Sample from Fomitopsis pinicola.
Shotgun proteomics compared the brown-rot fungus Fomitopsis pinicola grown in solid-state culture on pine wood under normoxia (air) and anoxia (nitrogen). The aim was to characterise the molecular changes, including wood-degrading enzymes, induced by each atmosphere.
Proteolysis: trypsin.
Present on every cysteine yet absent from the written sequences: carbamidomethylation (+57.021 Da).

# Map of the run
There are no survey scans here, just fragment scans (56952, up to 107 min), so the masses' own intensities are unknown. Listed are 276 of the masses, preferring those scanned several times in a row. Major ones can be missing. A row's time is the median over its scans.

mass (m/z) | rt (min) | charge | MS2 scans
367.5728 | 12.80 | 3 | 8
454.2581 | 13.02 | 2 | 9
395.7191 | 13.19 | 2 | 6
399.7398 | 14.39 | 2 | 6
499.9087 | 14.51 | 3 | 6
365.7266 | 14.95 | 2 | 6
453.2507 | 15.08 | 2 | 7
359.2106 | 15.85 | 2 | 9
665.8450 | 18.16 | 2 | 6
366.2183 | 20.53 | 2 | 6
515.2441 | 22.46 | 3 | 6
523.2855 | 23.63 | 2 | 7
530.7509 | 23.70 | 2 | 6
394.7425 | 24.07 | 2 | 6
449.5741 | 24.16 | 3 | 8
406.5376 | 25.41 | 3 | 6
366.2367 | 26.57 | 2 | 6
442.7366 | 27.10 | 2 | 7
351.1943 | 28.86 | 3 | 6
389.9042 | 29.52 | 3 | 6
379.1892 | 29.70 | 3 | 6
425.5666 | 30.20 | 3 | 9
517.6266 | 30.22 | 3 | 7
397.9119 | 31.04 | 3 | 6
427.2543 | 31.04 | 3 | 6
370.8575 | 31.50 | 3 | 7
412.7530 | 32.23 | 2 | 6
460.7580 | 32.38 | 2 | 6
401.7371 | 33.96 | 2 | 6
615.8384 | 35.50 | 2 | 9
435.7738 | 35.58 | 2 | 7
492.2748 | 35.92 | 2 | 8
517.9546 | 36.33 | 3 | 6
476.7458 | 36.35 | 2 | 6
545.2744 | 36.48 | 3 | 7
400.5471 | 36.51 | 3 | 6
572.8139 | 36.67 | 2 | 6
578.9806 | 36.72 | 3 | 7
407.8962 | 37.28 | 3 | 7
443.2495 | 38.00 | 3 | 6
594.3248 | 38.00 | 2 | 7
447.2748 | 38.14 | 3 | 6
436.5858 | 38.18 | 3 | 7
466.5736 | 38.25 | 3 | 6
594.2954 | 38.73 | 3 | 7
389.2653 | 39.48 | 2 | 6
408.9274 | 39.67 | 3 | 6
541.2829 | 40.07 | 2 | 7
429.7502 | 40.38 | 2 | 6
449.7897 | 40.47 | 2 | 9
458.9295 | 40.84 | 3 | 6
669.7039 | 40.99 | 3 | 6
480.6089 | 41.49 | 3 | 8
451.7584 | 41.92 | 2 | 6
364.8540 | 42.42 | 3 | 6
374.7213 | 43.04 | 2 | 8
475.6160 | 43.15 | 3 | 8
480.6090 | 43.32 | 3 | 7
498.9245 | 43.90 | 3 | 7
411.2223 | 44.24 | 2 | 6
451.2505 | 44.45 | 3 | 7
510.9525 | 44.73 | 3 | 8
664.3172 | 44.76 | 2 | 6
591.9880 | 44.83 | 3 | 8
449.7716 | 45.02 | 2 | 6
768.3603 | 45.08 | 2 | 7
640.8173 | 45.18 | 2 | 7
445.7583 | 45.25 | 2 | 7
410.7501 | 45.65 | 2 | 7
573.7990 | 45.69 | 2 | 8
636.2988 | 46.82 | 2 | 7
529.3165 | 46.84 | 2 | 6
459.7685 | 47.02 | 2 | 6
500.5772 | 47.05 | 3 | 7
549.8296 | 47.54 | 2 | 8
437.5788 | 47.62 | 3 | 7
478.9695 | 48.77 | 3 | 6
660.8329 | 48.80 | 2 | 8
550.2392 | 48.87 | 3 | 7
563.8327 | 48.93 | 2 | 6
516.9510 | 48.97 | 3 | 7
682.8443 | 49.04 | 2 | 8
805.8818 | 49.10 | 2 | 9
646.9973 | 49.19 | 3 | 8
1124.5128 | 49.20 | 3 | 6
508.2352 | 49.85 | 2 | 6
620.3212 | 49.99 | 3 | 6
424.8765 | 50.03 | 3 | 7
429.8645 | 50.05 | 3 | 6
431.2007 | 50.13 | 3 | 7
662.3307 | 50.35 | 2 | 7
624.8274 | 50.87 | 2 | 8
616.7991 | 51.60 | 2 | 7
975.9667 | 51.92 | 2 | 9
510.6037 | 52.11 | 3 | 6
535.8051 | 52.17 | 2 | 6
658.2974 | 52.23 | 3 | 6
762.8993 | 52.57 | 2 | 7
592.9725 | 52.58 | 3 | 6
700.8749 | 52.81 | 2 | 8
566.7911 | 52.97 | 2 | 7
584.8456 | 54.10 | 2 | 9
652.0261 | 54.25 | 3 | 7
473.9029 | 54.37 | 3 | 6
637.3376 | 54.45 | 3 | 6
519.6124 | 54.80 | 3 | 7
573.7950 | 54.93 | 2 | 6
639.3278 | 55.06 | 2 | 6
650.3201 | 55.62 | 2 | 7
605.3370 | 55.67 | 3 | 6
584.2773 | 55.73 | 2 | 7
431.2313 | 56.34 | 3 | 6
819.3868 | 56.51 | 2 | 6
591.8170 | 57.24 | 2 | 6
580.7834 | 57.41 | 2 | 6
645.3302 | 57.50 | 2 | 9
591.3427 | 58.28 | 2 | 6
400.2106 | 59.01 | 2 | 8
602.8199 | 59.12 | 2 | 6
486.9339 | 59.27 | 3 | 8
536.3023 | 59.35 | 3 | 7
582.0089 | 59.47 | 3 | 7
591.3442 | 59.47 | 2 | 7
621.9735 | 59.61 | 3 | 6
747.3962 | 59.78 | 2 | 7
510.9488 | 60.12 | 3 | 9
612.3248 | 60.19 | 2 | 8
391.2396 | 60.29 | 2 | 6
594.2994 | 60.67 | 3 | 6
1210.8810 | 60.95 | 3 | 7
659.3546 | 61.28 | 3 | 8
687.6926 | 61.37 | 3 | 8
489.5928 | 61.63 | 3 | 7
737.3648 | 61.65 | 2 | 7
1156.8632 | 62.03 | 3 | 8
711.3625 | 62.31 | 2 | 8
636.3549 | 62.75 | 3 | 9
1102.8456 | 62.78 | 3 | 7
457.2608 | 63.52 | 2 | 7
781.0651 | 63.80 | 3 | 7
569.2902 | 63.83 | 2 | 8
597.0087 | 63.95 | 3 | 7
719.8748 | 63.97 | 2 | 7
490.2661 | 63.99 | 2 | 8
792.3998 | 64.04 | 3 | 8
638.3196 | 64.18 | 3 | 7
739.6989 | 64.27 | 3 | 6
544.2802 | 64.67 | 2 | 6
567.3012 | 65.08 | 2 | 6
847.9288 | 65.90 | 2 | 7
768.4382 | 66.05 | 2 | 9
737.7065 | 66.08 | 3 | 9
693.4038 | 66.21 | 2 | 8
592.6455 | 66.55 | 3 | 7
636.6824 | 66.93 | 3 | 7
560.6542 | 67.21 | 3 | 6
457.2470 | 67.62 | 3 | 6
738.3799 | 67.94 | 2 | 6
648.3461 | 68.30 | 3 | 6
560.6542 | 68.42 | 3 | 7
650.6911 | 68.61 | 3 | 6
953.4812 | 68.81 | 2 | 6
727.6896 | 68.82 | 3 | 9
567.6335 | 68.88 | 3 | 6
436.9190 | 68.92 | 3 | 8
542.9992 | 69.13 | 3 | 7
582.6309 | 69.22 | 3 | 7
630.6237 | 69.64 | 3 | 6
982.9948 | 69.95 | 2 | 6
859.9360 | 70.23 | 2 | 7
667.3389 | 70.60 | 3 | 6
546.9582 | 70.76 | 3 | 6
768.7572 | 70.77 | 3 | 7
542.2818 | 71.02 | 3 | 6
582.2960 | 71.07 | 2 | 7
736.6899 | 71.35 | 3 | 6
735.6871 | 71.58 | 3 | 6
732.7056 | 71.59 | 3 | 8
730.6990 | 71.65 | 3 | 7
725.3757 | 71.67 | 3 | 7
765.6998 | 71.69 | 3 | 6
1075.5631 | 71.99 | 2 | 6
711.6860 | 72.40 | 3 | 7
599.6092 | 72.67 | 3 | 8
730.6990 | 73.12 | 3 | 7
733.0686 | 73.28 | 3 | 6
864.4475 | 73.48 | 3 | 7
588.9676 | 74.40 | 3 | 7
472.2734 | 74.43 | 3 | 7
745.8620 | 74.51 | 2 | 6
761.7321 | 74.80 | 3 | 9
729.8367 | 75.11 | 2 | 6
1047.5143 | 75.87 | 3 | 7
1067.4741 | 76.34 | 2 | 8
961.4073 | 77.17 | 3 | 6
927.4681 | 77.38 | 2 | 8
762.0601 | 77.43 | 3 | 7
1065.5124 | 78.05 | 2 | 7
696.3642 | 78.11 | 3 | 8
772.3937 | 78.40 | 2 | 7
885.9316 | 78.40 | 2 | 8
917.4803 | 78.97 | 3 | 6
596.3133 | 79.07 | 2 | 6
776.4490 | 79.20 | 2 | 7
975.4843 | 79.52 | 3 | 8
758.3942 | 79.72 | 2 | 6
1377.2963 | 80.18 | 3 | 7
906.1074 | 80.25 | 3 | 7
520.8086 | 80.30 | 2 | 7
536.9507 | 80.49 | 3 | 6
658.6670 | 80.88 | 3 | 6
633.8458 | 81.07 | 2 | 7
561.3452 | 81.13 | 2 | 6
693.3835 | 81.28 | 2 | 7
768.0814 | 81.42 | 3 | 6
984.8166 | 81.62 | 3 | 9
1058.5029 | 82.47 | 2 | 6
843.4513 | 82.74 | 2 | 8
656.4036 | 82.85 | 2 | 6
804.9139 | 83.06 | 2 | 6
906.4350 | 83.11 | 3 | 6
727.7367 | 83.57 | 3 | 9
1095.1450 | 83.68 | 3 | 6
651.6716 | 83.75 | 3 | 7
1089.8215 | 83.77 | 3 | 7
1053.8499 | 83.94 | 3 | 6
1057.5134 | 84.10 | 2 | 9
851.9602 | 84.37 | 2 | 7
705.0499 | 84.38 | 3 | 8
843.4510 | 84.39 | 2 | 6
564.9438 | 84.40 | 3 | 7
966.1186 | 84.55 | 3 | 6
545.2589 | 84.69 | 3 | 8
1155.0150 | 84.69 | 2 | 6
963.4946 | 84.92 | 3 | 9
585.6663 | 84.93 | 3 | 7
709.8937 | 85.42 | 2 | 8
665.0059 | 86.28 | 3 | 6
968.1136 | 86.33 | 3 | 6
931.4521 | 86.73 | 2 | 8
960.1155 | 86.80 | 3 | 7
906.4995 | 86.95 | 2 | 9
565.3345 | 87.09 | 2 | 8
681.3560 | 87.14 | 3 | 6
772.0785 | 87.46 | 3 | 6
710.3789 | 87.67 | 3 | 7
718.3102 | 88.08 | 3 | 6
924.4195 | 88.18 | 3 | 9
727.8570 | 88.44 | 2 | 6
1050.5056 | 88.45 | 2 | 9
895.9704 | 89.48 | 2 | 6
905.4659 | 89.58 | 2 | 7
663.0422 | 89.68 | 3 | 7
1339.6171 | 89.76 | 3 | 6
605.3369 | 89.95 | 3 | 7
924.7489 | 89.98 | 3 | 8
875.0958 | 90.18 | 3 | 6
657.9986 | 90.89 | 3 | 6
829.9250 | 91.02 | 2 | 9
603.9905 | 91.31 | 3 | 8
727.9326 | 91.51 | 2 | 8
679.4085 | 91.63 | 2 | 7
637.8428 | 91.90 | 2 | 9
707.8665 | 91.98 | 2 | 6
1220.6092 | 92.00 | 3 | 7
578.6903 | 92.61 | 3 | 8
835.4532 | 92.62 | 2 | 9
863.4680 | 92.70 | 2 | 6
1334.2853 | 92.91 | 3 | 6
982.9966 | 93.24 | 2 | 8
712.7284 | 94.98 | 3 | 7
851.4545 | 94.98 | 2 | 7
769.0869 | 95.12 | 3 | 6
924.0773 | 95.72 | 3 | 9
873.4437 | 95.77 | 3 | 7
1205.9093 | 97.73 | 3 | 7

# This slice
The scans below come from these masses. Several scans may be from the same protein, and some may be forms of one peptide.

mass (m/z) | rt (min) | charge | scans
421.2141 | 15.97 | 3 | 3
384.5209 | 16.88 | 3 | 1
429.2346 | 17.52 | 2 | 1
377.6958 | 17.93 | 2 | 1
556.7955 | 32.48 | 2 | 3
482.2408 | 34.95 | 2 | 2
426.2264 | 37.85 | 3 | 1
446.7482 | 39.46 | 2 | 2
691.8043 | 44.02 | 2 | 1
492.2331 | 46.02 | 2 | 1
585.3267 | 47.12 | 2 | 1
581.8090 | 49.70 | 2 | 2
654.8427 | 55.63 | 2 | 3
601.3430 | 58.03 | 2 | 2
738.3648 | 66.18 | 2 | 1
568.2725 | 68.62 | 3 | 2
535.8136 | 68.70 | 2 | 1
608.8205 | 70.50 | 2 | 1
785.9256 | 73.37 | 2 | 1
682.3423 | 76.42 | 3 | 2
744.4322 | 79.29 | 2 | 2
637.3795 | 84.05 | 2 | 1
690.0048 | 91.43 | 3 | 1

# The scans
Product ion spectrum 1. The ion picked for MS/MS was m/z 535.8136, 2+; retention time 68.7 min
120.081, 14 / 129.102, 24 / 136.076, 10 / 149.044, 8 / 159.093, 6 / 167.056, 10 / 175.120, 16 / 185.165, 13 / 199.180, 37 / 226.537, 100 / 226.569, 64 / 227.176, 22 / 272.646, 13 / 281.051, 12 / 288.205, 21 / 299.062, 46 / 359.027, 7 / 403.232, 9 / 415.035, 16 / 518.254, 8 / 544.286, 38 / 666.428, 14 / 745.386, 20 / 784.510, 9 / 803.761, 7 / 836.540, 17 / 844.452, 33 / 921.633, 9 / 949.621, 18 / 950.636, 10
Peak labels: 175.12 is y1 +R; 288.21 is y2 +L; 403.23 is y3 +D; 518.25 is y4 +D; 745.39 is y6 +NI; 844.45 is y7 +V; 227.18 is b2 +LI; 199.18 is a2
Top hit: LIVNIDDLR (99%)
Probably mixed in: SLRPLVVALIPGQSR, charge 3, m/z 536.00; its peaks: 544.29 is y5; 666.43 is b6; 836.54 is b8; 949.62 is b9

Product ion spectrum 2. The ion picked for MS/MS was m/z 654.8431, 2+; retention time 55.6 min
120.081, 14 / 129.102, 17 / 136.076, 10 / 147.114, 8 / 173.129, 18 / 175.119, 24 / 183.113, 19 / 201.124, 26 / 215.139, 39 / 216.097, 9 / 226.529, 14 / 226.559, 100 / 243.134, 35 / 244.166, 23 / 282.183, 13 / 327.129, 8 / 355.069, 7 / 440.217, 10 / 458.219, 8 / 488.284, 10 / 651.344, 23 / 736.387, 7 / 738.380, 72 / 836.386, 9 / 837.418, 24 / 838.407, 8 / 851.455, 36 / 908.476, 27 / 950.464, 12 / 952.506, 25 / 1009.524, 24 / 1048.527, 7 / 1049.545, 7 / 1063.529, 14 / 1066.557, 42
Peak labels: 175.12 is y1 +R; 488.28 is y4 +ALE; 651.34 is y5 +Y; 738.38 is y6 +S; 851.46 is y7 +L; 952.51 is y8 +T; 1066.56 is y9 +N; 243.13 is b2 +LE; 458.22 is b4 +NT; 440.22 is b4-H2O; 215.14 is a2; 173.13 is internal LS-CO; 183.11 is internal LS-H2O; 201.12 is internal LS; 216.10 is internal NT; 136.08 is imm Y
Top hit: LENTLSYALER (99%)

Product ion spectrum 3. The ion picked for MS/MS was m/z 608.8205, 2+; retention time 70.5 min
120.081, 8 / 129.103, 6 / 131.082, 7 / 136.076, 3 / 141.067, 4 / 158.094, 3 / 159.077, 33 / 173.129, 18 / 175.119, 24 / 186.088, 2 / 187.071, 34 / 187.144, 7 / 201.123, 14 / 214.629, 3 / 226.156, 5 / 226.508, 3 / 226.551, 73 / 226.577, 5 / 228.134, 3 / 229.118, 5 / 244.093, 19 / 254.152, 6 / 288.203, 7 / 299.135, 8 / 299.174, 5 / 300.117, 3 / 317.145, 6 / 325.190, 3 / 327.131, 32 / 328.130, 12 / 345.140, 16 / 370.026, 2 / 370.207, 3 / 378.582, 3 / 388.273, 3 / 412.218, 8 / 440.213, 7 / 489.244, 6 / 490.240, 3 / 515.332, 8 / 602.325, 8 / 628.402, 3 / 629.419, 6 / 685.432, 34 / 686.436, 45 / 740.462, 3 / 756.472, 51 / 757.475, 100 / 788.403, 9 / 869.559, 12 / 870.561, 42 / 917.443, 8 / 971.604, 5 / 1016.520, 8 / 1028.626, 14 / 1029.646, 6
Peak labels: 175.12 is y1 +R; 489.24 is y4 +ANE; 602.33 is y5 +I; 788.40 is y6 +W; 917.44 is y7 +E; 1016.52 is y8 +V; 201.12 is b2 +SI; 158.09 is y1-NH3; 173.13 is a2
Top hit: SIVEWIANER (90%)
Probably mixed in: DAGTIAGLQVLR, charge 2, m/z 607.35; its peaks: 187.07 is b2; 244.09 is b3; 288.20 is y2; 345.14 is b4; 515.33 is y4; 685.43 is y6; 756.47 is y7; 869.56 is y8

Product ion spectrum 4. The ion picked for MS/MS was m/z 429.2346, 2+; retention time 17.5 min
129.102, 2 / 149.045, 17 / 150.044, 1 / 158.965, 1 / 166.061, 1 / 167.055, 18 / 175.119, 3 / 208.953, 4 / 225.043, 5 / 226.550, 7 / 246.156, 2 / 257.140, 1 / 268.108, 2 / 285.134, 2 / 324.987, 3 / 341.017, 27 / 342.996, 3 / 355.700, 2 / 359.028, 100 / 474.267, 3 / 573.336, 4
Peak labels: 175.12 is y1 +R; 246.16 is y2 +A; 474.27 is y4 +VE; 573.34 is y5 +V; 355.70 is y6²⁺ +H; 285.13 is b2 +FH; 257.14 is a2
Top hit: FHVVEAR (90%)

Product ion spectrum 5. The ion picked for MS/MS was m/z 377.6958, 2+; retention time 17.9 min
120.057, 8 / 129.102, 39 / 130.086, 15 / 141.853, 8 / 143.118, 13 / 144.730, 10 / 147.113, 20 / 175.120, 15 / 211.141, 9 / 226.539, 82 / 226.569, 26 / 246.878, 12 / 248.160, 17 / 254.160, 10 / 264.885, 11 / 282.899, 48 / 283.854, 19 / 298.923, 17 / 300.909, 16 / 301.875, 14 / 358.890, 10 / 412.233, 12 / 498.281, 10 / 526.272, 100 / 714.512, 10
Peak labels: 147.11 is y1 +K; 412.23 is y3 +QH; 526.27 is y5 +GG; 129.10 is y1-H2O; 130.09 is y1-NH3
Top hit: DLGGQHK (35%)

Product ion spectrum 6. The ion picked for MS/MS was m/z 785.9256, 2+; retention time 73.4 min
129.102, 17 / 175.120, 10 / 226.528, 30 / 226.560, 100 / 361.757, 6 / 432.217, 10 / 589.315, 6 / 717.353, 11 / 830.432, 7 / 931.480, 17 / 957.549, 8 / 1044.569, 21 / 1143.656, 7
Peak labels: 175.12 is y1 +R; 432.22 is y4 +GAE; 717.35 is y7 +VAD; 830.43 is y8 +I; 931.48 is y9 +T; 1044.57 is y10 +L; 1143.66 is y11 +V
Top hit: INEAVLTIVADGAER (99%)

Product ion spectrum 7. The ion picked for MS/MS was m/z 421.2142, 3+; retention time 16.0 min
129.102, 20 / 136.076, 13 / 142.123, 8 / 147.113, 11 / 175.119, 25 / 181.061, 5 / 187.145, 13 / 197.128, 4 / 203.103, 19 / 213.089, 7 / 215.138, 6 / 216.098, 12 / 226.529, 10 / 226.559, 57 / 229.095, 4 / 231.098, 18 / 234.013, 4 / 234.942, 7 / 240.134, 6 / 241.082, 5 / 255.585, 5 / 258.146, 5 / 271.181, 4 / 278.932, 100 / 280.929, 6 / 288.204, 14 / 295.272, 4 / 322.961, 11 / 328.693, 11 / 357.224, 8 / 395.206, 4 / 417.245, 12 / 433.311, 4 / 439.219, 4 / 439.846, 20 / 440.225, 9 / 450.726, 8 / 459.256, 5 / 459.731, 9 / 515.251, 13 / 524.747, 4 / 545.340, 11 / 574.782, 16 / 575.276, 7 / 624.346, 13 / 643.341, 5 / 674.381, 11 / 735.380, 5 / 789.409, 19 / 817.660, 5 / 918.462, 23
Peak labels: 175.12 is y1 +R; 288.20 is y2 +I; 417.25 is y3 +E; 545.34 is y4 +K; 674.38 is y5 +E; 789.41 is y6 +D; 395.21 is y6²⁺; 918.46 is y7 +E; 459.73 is y7²⁺; 574.78 is y9²⁺ +TE; 215.14 is b2 +LT; 271.18 is y2-NH3; 328.69 is y5-H2O²⁺; 450.73 is y7-H2O²⁺; 515.25 is y8-H2O²⁺; 197.13 is b2-H2O; 187.15 is a2
Top hit: LTEEDEKEIR (99%)

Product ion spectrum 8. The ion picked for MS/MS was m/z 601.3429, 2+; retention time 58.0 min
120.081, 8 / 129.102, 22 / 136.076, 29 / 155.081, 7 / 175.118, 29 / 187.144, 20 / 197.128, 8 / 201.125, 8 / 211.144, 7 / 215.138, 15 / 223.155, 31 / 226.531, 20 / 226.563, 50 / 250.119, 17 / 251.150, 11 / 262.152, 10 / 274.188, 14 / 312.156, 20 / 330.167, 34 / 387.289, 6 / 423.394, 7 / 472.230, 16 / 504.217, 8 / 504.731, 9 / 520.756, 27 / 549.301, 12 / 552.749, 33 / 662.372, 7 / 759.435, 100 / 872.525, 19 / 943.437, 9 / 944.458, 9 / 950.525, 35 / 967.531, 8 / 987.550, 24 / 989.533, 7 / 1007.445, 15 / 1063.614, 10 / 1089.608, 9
Peak labels: 175.12 is y1 +R; 549.30 is y5; 662.37 is y6 +L; 759.44 is y7 +P; 872.53 is y8 +L; 987.55 is y9 +D; 215.14 is b2 +IT; 330.17 is b3 +D; 197.13 is b2-H2O; 312.16 is b3-H2O; 187.14 is a2
Top hit: ITDLPLSSSLR (99%)

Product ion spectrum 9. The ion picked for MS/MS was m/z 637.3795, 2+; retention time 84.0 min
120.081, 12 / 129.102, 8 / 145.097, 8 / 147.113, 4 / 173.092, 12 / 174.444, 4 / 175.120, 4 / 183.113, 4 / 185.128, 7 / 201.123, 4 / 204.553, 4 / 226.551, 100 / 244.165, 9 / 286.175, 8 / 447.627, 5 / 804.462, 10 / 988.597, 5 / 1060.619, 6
Peak labels: 147.11 is y1 +K; 244.17 is y2 +P; 804.46 is y8; 988.60 is y10 +AL; 173.09 is b2 +TA; 286.18 is b3 +L; 129.10 is y1-H2O; 145.10 is a2; 120.08 is imm F
Top hit: TALALSLFGGVPK (90%)

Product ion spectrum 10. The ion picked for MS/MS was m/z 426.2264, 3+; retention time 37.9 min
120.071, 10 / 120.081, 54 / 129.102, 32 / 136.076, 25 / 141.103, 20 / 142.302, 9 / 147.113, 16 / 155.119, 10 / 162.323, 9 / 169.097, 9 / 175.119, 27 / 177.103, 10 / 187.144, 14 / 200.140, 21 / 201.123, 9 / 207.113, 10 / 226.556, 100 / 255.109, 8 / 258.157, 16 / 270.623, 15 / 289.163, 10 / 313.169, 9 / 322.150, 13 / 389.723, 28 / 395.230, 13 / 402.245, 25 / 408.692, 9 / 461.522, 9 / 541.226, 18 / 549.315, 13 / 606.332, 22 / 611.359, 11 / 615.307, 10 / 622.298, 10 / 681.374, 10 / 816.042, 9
Peak labels: 175.12 is y1 +R; 289.16 is y2 +N; 402.25 is y3 +L; 549.32 is y4 +F; 606.33 is y5 +G; 541.23 is b5-NH3; 270.62 is b5-H2O²⁺; 120.08 is imm F
Top hit: QADKDLGFLNR (95%)

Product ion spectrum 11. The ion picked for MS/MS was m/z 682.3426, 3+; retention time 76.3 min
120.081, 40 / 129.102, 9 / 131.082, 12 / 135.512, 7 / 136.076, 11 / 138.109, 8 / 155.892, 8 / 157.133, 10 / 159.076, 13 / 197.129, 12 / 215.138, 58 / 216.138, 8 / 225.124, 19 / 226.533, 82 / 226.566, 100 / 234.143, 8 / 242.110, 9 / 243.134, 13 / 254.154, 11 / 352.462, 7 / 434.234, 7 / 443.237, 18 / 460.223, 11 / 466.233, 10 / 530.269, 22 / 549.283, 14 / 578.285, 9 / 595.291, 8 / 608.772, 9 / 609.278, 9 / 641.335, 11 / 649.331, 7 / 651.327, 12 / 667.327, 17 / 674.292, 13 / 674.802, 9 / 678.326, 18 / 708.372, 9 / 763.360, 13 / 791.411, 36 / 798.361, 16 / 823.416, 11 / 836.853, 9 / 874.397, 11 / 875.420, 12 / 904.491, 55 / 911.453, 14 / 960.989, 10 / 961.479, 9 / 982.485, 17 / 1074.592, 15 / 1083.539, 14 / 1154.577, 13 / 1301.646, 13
Peak labels: 443.24 is y4; 530.27 is y5 +S; 667.33 is y6 +H; 798.36 is y7 +M; 911.45 is y8 +L; 982.49 is y9 +A; 1083.54 is y10 +T; 1154.58 is y11 +A; 1301.65 is y12 +F; 651.33 is y12²⁺; 243.13 is b2 +EL; 225.12 is b2-H2O; 215.14 is a2; 120.08 is imm F
Top hit: ELGTTEIFATALMHSPNGR (99%)
Probably mixed in: GMTGIIIELCTR, charge 2, m/z 682.36; its peaks: 460.22 is b5; 549.28 is y4; 678.33 is y5; 791.41 is y6; 904.49 is y7; 1074.59 is y9

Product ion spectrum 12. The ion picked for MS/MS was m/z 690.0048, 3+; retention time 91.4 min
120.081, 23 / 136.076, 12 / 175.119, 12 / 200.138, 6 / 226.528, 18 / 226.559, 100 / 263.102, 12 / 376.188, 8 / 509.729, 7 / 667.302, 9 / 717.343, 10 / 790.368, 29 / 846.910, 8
Peak labels: 175.12 is y1 +R; 509.73 is y8²⁺; 667.30 is y11²⁺ +VTD; 790.37 is y13²⁺ +FV; 846.91 is y14²⁺ +L; 263.10 is b2 +FD; 376.19 is b3 +L; 120.08 is imm F
Top hit: FDLLFVVTDDVDENRDR (90%)

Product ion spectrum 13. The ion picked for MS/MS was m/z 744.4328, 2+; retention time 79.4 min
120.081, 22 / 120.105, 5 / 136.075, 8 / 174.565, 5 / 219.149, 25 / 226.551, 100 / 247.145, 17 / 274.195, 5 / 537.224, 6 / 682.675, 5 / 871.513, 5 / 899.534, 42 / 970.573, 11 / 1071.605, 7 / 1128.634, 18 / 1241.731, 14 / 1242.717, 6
Peak labels: 899.53 is y9; 970.57 is y10 +A; 1071.61 is y11 +T; 1128.63 is y12 +G; 1241.73 is y13 +L; 247.15 is b2 +FV; 219.15 is a2; 120.08 is imm F
Top hit: FVLGTAPLAIATTGR (90%)

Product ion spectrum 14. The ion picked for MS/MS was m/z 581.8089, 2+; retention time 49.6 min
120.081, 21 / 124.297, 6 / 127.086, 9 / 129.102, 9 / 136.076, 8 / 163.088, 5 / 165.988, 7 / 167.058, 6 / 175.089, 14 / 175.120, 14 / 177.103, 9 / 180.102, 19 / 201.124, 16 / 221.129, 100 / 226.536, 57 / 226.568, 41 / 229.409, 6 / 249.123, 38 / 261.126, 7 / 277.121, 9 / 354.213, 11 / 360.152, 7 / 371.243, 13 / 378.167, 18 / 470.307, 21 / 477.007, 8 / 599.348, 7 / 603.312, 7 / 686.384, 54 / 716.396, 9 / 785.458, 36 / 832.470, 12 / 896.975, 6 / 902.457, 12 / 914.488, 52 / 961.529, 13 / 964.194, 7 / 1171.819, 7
Peak labels: 175.12 is y1 +R; 371.24 is y3 +PV; 470.31 is y4 +V; 599.35 is y5 +E; 686.38 is y6 +S; 785.46 is y7 +V; 914.49 is y8 +E; 249.12 is b2 +TF; 378.17 is b3 +E; 354.21 is y3-NH3; 360.15 is b3-H2O; 221.13 is a2; 277.12 is internal FE; 120.08 is imm F
Top hit: TFEVSEVPVR (99%)

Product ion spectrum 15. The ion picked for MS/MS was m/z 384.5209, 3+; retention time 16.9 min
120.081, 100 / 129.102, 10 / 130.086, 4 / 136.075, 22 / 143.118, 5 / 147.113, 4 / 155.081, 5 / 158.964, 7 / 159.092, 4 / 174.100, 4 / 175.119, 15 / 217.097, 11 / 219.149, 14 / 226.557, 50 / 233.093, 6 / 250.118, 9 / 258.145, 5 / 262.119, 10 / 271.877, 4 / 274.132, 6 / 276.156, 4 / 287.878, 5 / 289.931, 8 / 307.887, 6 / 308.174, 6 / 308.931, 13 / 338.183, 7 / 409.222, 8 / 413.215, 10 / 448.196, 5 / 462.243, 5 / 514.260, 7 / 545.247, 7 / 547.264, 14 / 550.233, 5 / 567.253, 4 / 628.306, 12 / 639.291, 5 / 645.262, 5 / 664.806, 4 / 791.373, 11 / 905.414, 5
Peak labels: 147.11 is y1 +K; 276.16 is y2 +E; 413.22 is y3 +H; 514.26 is y4 +T; 628.31 is y5 +N; 791.37 is y6 +Y; 905.41 is y7 +N; 129.10 is y1-H2O; 130.09 is y1-NH3; 258.15 is y2-H2O; 219.15 is a2; 262.12 is internal FN; 120.08 is imm F; 136.08 is imm Y
Top hit: VFNYNTHEK (99%)

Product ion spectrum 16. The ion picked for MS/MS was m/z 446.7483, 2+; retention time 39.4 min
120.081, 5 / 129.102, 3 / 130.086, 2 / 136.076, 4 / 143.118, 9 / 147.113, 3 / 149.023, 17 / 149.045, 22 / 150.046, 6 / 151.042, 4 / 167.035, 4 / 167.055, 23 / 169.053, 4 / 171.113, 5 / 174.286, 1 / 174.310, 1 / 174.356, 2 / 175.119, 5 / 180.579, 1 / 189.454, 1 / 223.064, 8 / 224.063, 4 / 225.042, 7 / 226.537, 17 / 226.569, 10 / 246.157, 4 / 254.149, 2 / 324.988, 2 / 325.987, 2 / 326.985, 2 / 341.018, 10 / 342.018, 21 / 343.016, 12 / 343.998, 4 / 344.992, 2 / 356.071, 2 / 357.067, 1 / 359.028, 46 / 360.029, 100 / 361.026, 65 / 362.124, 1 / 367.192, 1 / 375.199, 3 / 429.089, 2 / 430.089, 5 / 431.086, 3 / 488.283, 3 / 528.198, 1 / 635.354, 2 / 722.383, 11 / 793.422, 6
Peak labels: 175.12 is y1 +R; 246.16 is y2 +A; 375.20 is y3 +E; 488.28 is y4 +L; 635.35 is y5 +F; 722.38 is y6 +S; 793.42 is y7 +A; 171.11 is b2 +VA; 143.12 is a2; 120.08 is imm F
Top hit: VASFLEAR (90%)

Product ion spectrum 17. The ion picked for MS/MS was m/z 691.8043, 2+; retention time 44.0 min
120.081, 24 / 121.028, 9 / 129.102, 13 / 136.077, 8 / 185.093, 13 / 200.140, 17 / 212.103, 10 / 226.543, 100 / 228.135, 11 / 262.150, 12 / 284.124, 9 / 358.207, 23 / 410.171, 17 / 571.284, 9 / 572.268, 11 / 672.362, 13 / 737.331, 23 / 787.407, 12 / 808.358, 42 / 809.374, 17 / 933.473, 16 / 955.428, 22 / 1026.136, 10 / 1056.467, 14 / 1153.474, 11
Peak labels: 737.33 is y6; 808.36 is y7 +A; 955.43 is y8 +F; 1056.47 is y9 +T; 1153.47 is y10-NH3; 410.17 is b4-H2O; 185.09 is a2; 120.08 is imm F
Top hit: DPNTFASSCLDR (90%)

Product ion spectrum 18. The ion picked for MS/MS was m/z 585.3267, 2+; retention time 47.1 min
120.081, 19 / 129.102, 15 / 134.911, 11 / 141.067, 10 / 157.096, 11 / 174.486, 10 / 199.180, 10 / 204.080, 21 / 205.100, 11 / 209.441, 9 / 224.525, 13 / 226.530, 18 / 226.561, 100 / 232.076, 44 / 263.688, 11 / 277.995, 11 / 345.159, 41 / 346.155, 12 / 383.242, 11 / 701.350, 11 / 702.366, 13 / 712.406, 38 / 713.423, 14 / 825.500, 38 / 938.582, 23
Peak labels: 712.41 is y7; 825.50 is y8 +I; 938.58 is y9 +I; 232.08 is b2 +CA; 345.16 is b3 +I; 204.08 is a2
Top hit: CAIIAAANPIR (90%)

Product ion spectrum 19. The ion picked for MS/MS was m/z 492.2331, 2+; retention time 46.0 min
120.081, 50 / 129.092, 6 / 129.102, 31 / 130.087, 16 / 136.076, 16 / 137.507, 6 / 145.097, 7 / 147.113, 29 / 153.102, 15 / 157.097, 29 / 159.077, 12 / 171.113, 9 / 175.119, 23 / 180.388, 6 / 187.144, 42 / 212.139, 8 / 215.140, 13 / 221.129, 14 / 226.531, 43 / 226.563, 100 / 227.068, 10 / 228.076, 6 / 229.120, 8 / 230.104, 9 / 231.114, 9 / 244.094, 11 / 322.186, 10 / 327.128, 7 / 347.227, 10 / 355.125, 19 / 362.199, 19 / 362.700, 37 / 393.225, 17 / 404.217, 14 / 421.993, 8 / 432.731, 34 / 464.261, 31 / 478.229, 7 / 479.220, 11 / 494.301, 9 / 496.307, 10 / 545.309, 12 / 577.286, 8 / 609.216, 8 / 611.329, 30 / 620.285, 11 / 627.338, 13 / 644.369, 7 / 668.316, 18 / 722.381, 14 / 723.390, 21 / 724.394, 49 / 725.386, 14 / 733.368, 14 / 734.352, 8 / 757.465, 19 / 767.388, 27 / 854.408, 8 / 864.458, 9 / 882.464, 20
Peak labels: 175.12 is y1 +R; 322.19 is y2 +F; 393.23 is y3 +A; 464.26 is y4 +A; 611.33 is y5 +F; 854.41 is y7 +DQ; 227.07 is b2-H2O; 355.13 is b3-H2O; 120.08 is imm F
Top hit: EDQFAAFR (99%)

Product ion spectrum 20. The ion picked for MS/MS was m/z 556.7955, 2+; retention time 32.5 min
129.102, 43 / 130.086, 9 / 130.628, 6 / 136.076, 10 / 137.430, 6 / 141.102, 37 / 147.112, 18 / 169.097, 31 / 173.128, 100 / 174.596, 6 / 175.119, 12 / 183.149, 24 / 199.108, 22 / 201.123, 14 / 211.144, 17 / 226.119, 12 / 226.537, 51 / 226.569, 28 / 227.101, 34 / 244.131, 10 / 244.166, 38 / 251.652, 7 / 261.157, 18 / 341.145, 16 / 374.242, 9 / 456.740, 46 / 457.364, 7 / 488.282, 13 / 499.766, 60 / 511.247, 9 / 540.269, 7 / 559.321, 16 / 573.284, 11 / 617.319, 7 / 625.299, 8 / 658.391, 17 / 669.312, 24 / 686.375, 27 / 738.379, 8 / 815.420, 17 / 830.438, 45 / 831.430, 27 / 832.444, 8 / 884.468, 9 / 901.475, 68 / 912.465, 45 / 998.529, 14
Peak labels: 147.11 is y1 +K; 244.17 is y2 +P; 573.28 is y5 +EAE; 686.38 is y6 +L; 815.42 is y7 +E; 912.47 is y8 +P; 456.74 is y8²⁺; 201.12 is b2 +TV; 129.10 is y1-H2O; 130.09 is y1-NH3; 173.13 is a2; 540.27 is internal PELEA; 669.31 is internal PELEAE
Top hit: TVPELEAEPK (99%)
Probably mixed in: LPAGDVANLNK, charge 2, m/z 556.31; its peaks: 211.14 is b2; 261.16 is y2; 374.24 is y3; 488.28 is y4; 559.32 is y5; 658.39 is y6; 738.38 is b8; 830.44 is y8; 901.48 is y9; 998.53 is y10

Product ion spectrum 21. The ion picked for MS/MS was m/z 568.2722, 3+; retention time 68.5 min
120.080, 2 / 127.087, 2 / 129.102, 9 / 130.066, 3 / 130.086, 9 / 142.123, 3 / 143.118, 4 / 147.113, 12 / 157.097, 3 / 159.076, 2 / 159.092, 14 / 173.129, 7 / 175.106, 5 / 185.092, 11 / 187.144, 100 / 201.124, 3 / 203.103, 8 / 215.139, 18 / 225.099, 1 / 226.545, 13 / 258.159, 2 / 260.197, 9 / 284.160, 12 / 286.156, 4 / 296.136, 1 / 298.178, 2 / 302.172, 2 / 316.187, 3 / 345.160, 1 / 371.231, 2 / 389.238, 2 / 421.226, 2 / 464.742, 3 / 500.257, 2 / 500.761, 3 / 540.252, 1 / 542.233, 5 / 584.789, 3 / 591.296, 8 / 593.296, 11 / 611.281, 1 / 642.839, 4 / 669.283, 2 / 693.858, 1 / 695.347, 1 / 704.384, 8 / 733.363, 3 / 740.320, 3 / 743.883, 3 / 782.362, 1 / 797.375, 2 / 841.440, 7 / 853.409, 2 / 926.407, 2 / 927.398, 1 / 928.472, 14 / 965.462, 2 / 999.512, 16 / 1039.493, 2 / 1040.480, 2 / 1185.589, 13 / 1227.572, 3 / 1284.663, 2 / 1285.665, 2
Peak labels: 733.36 is y6; 965.46 is y8 +TM; 542.23 is b5; 120.08 is imm F; 159.09 is imm W
Top hit: HAEGFPVTMSDVWAR (60%)
Probably mixed in: TLTTVWASHLSDELK, charge 3, m/z 567.63; its peaks: 147.11 is y1; 215.14 is b2; 260.20 is y2; 316.19 is b3; 389.24 is y3; 591.30 is y5; 704.38 is y6; 841.44 is y7; 928.47 is y8; 999.51 is y9; 1185.59 is y10; 1284.66 is y11

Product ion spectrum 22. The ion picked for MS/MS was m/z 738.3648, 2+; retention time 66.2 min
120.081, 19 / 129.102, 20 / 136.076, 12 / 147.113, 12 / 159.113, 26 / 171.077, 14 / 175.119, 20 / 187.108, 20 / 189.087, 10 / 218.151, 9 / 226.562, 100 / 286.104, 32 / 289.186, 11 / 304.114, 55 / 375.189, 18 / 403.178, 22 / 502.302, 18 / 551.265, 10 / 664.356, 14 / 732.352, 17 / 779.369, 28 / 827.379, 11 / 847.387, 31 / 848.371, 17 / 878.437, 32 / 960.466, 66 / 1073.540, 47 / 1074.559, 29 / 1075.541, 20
Peak labels: 175.12 is y1 +R; 502.30 is y4 +LVD; 732.35 is y6 +DD; 847.39 is y7 +D; 960.47 is y8 +L; 1073.54 is y9 +I; 189.09 is b2 +ST; 304.11 is b3 +D; 403.18 is b4 +V; 171.08 is b2-H2O; 286.10 is b3-H2O; 375.19 is a4
Top hit: STDVILDDDLVDR (99%)

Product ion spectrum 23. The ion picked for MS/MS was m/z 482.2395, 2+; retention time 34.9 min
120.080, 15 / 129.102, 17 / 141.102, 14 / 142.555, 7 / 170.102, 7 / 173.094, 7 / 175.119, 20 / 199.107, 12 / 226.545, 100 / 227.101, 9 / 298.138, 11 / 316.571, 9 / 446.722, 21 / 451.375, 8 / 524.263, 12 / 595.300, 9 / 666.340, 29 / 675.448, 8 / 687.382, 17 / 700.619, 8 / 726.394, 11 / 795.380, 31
Peak labels: 175.12 is y1 +R; 524.26 is y4 +MFA; 595.30 is y5 +A; 666.34 is y6 +A; 795.38 is y7 +E; 446.72 is y8²⁺ +P; 298.14 is b3 +APE; 141.10 is a2; 199.11 is internal PE-CO; 227.10 is internal PE; 120.08 is imm F
Top hit: APEAAMFAR (99%)

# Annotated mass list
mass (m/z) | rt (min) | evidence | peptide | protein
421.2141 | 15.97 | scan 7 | LTEEDEKEIR | DNA replication licensing factor MCM2 (S8ECA7)
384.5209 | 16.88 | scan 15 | VFNYNTHEK | Coatomer subunit beta' (S8FRH1)
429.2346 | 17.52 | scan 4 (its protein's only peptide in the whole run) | FHVVEAR | Macro domain-like protein (A0A165RT16) (rests on one peptide)
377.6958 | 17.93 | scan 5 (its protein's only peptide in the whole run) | DLGGQHK (only a guess) | Uncharacterized protein (S8DVS1), if the peptide is right (rests on one peptide)
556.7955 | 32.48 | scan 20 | TVPELEAEPK | Coatomer subunit beta' (S8FRH1)
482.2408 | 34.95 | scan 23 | APEAAMFAR | Coatomer subunit beta' (S8FRH1)
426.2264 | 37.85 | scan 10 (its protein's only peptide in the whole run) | QADKDLGFLNR | Cas1p-domain-containing protein (A0A165ULP0) (rests on one peptide)
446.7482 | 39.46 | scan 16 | VASFLEAR | Coatomer subunit beta' (S8FRH1)
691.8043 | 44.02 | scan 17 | DPNTFASSCLDR | Coatomer subunit beta' (S8FRH1)
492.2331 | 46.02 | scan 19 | EDQFAAFR | DNA replication licensing factor MCM2 (S8ECA7)
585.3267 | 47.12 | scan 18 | CAIIAAANPIR | DNA replication licensing factor MCM2 (S8ECA7)
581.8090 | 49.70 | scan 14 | TFEVSEVPVR | Coatomer subunit beta' (S8FRH1)
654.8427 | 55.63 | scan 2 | LENTLSYALER | Coatomer subunit beta' (S8FRH1)
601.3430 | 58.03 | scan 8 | ITDLPLSSSLR | DNA replication licensing factor MCM2 (S8ECA7)
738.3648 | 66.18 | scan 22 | STDVILDDDLVDR | DNA replication licensing factor MCM3 (S8EM26)
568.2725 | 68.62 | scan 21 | HAEGFPVTMSDVWAR (uncertain) | Lysophospholipase (S8FBN5), if the peptide is right
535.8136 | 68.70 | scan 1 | LIVNIDDLR | DNA replication licensing factor MCM3 (S8EM26)
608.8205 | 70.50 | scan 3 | SIVEWIANER | DNA replication licensing factor MCM2 (S8ECA7)
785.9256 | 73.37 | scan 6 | INEAVLTIVADGAER | Exportin-T (S8DLX2)
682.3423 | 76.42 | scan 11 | ELGTTEIFATALMHSPNGR | Coatomer subunit beta' (S8FRH1)
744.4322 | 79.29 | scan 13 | FVLGTAPLAIATTGR | DNA replication licensing factor MCM3 (S8EM26)
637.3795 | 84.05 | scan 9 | TALALSLFGGVPK | DNA replication licensing factor MCM2 (S8ECA7)
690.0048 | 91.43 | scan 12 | FDLLFVVTDDVDENRDR | DNA replication licensing factor MCM3 (S8EM26)

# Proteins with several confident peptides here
- Scans 1, 12, 13 and 22: 4 peptides of DNA replication licensing factor MCM3 (FOMPIDRAFT_154174, S8EM26, Fomitopsis schrenkii). These scans cover residues 49-57, 222-234, 362-376 and 484-500 of its 836 residues.
- Scans 2, 11, 14, 15, 16, 17, 20 and 23: 8 peptides of Coatomer subunit beta' (FOMPIDRAFT_159804, S8FRH1, Fomitopsis schrenkii). These scans cover residues 50-59, 81-89, 152-163, 261-271, 345-363, 623-630, 665-674 and 756-764 of its 842 residues.
- Scans 3, 7, 8, 9, 18 and 19: 6 peptides of DNA replication licensing factor MCM2 (FOMPIDRAFT_140584, S8ECA7, Fomitopsis schrenkii). These scans cover residues 119-128, 223-233, 386-403, 431-443 and 562-572 of its 837 residues.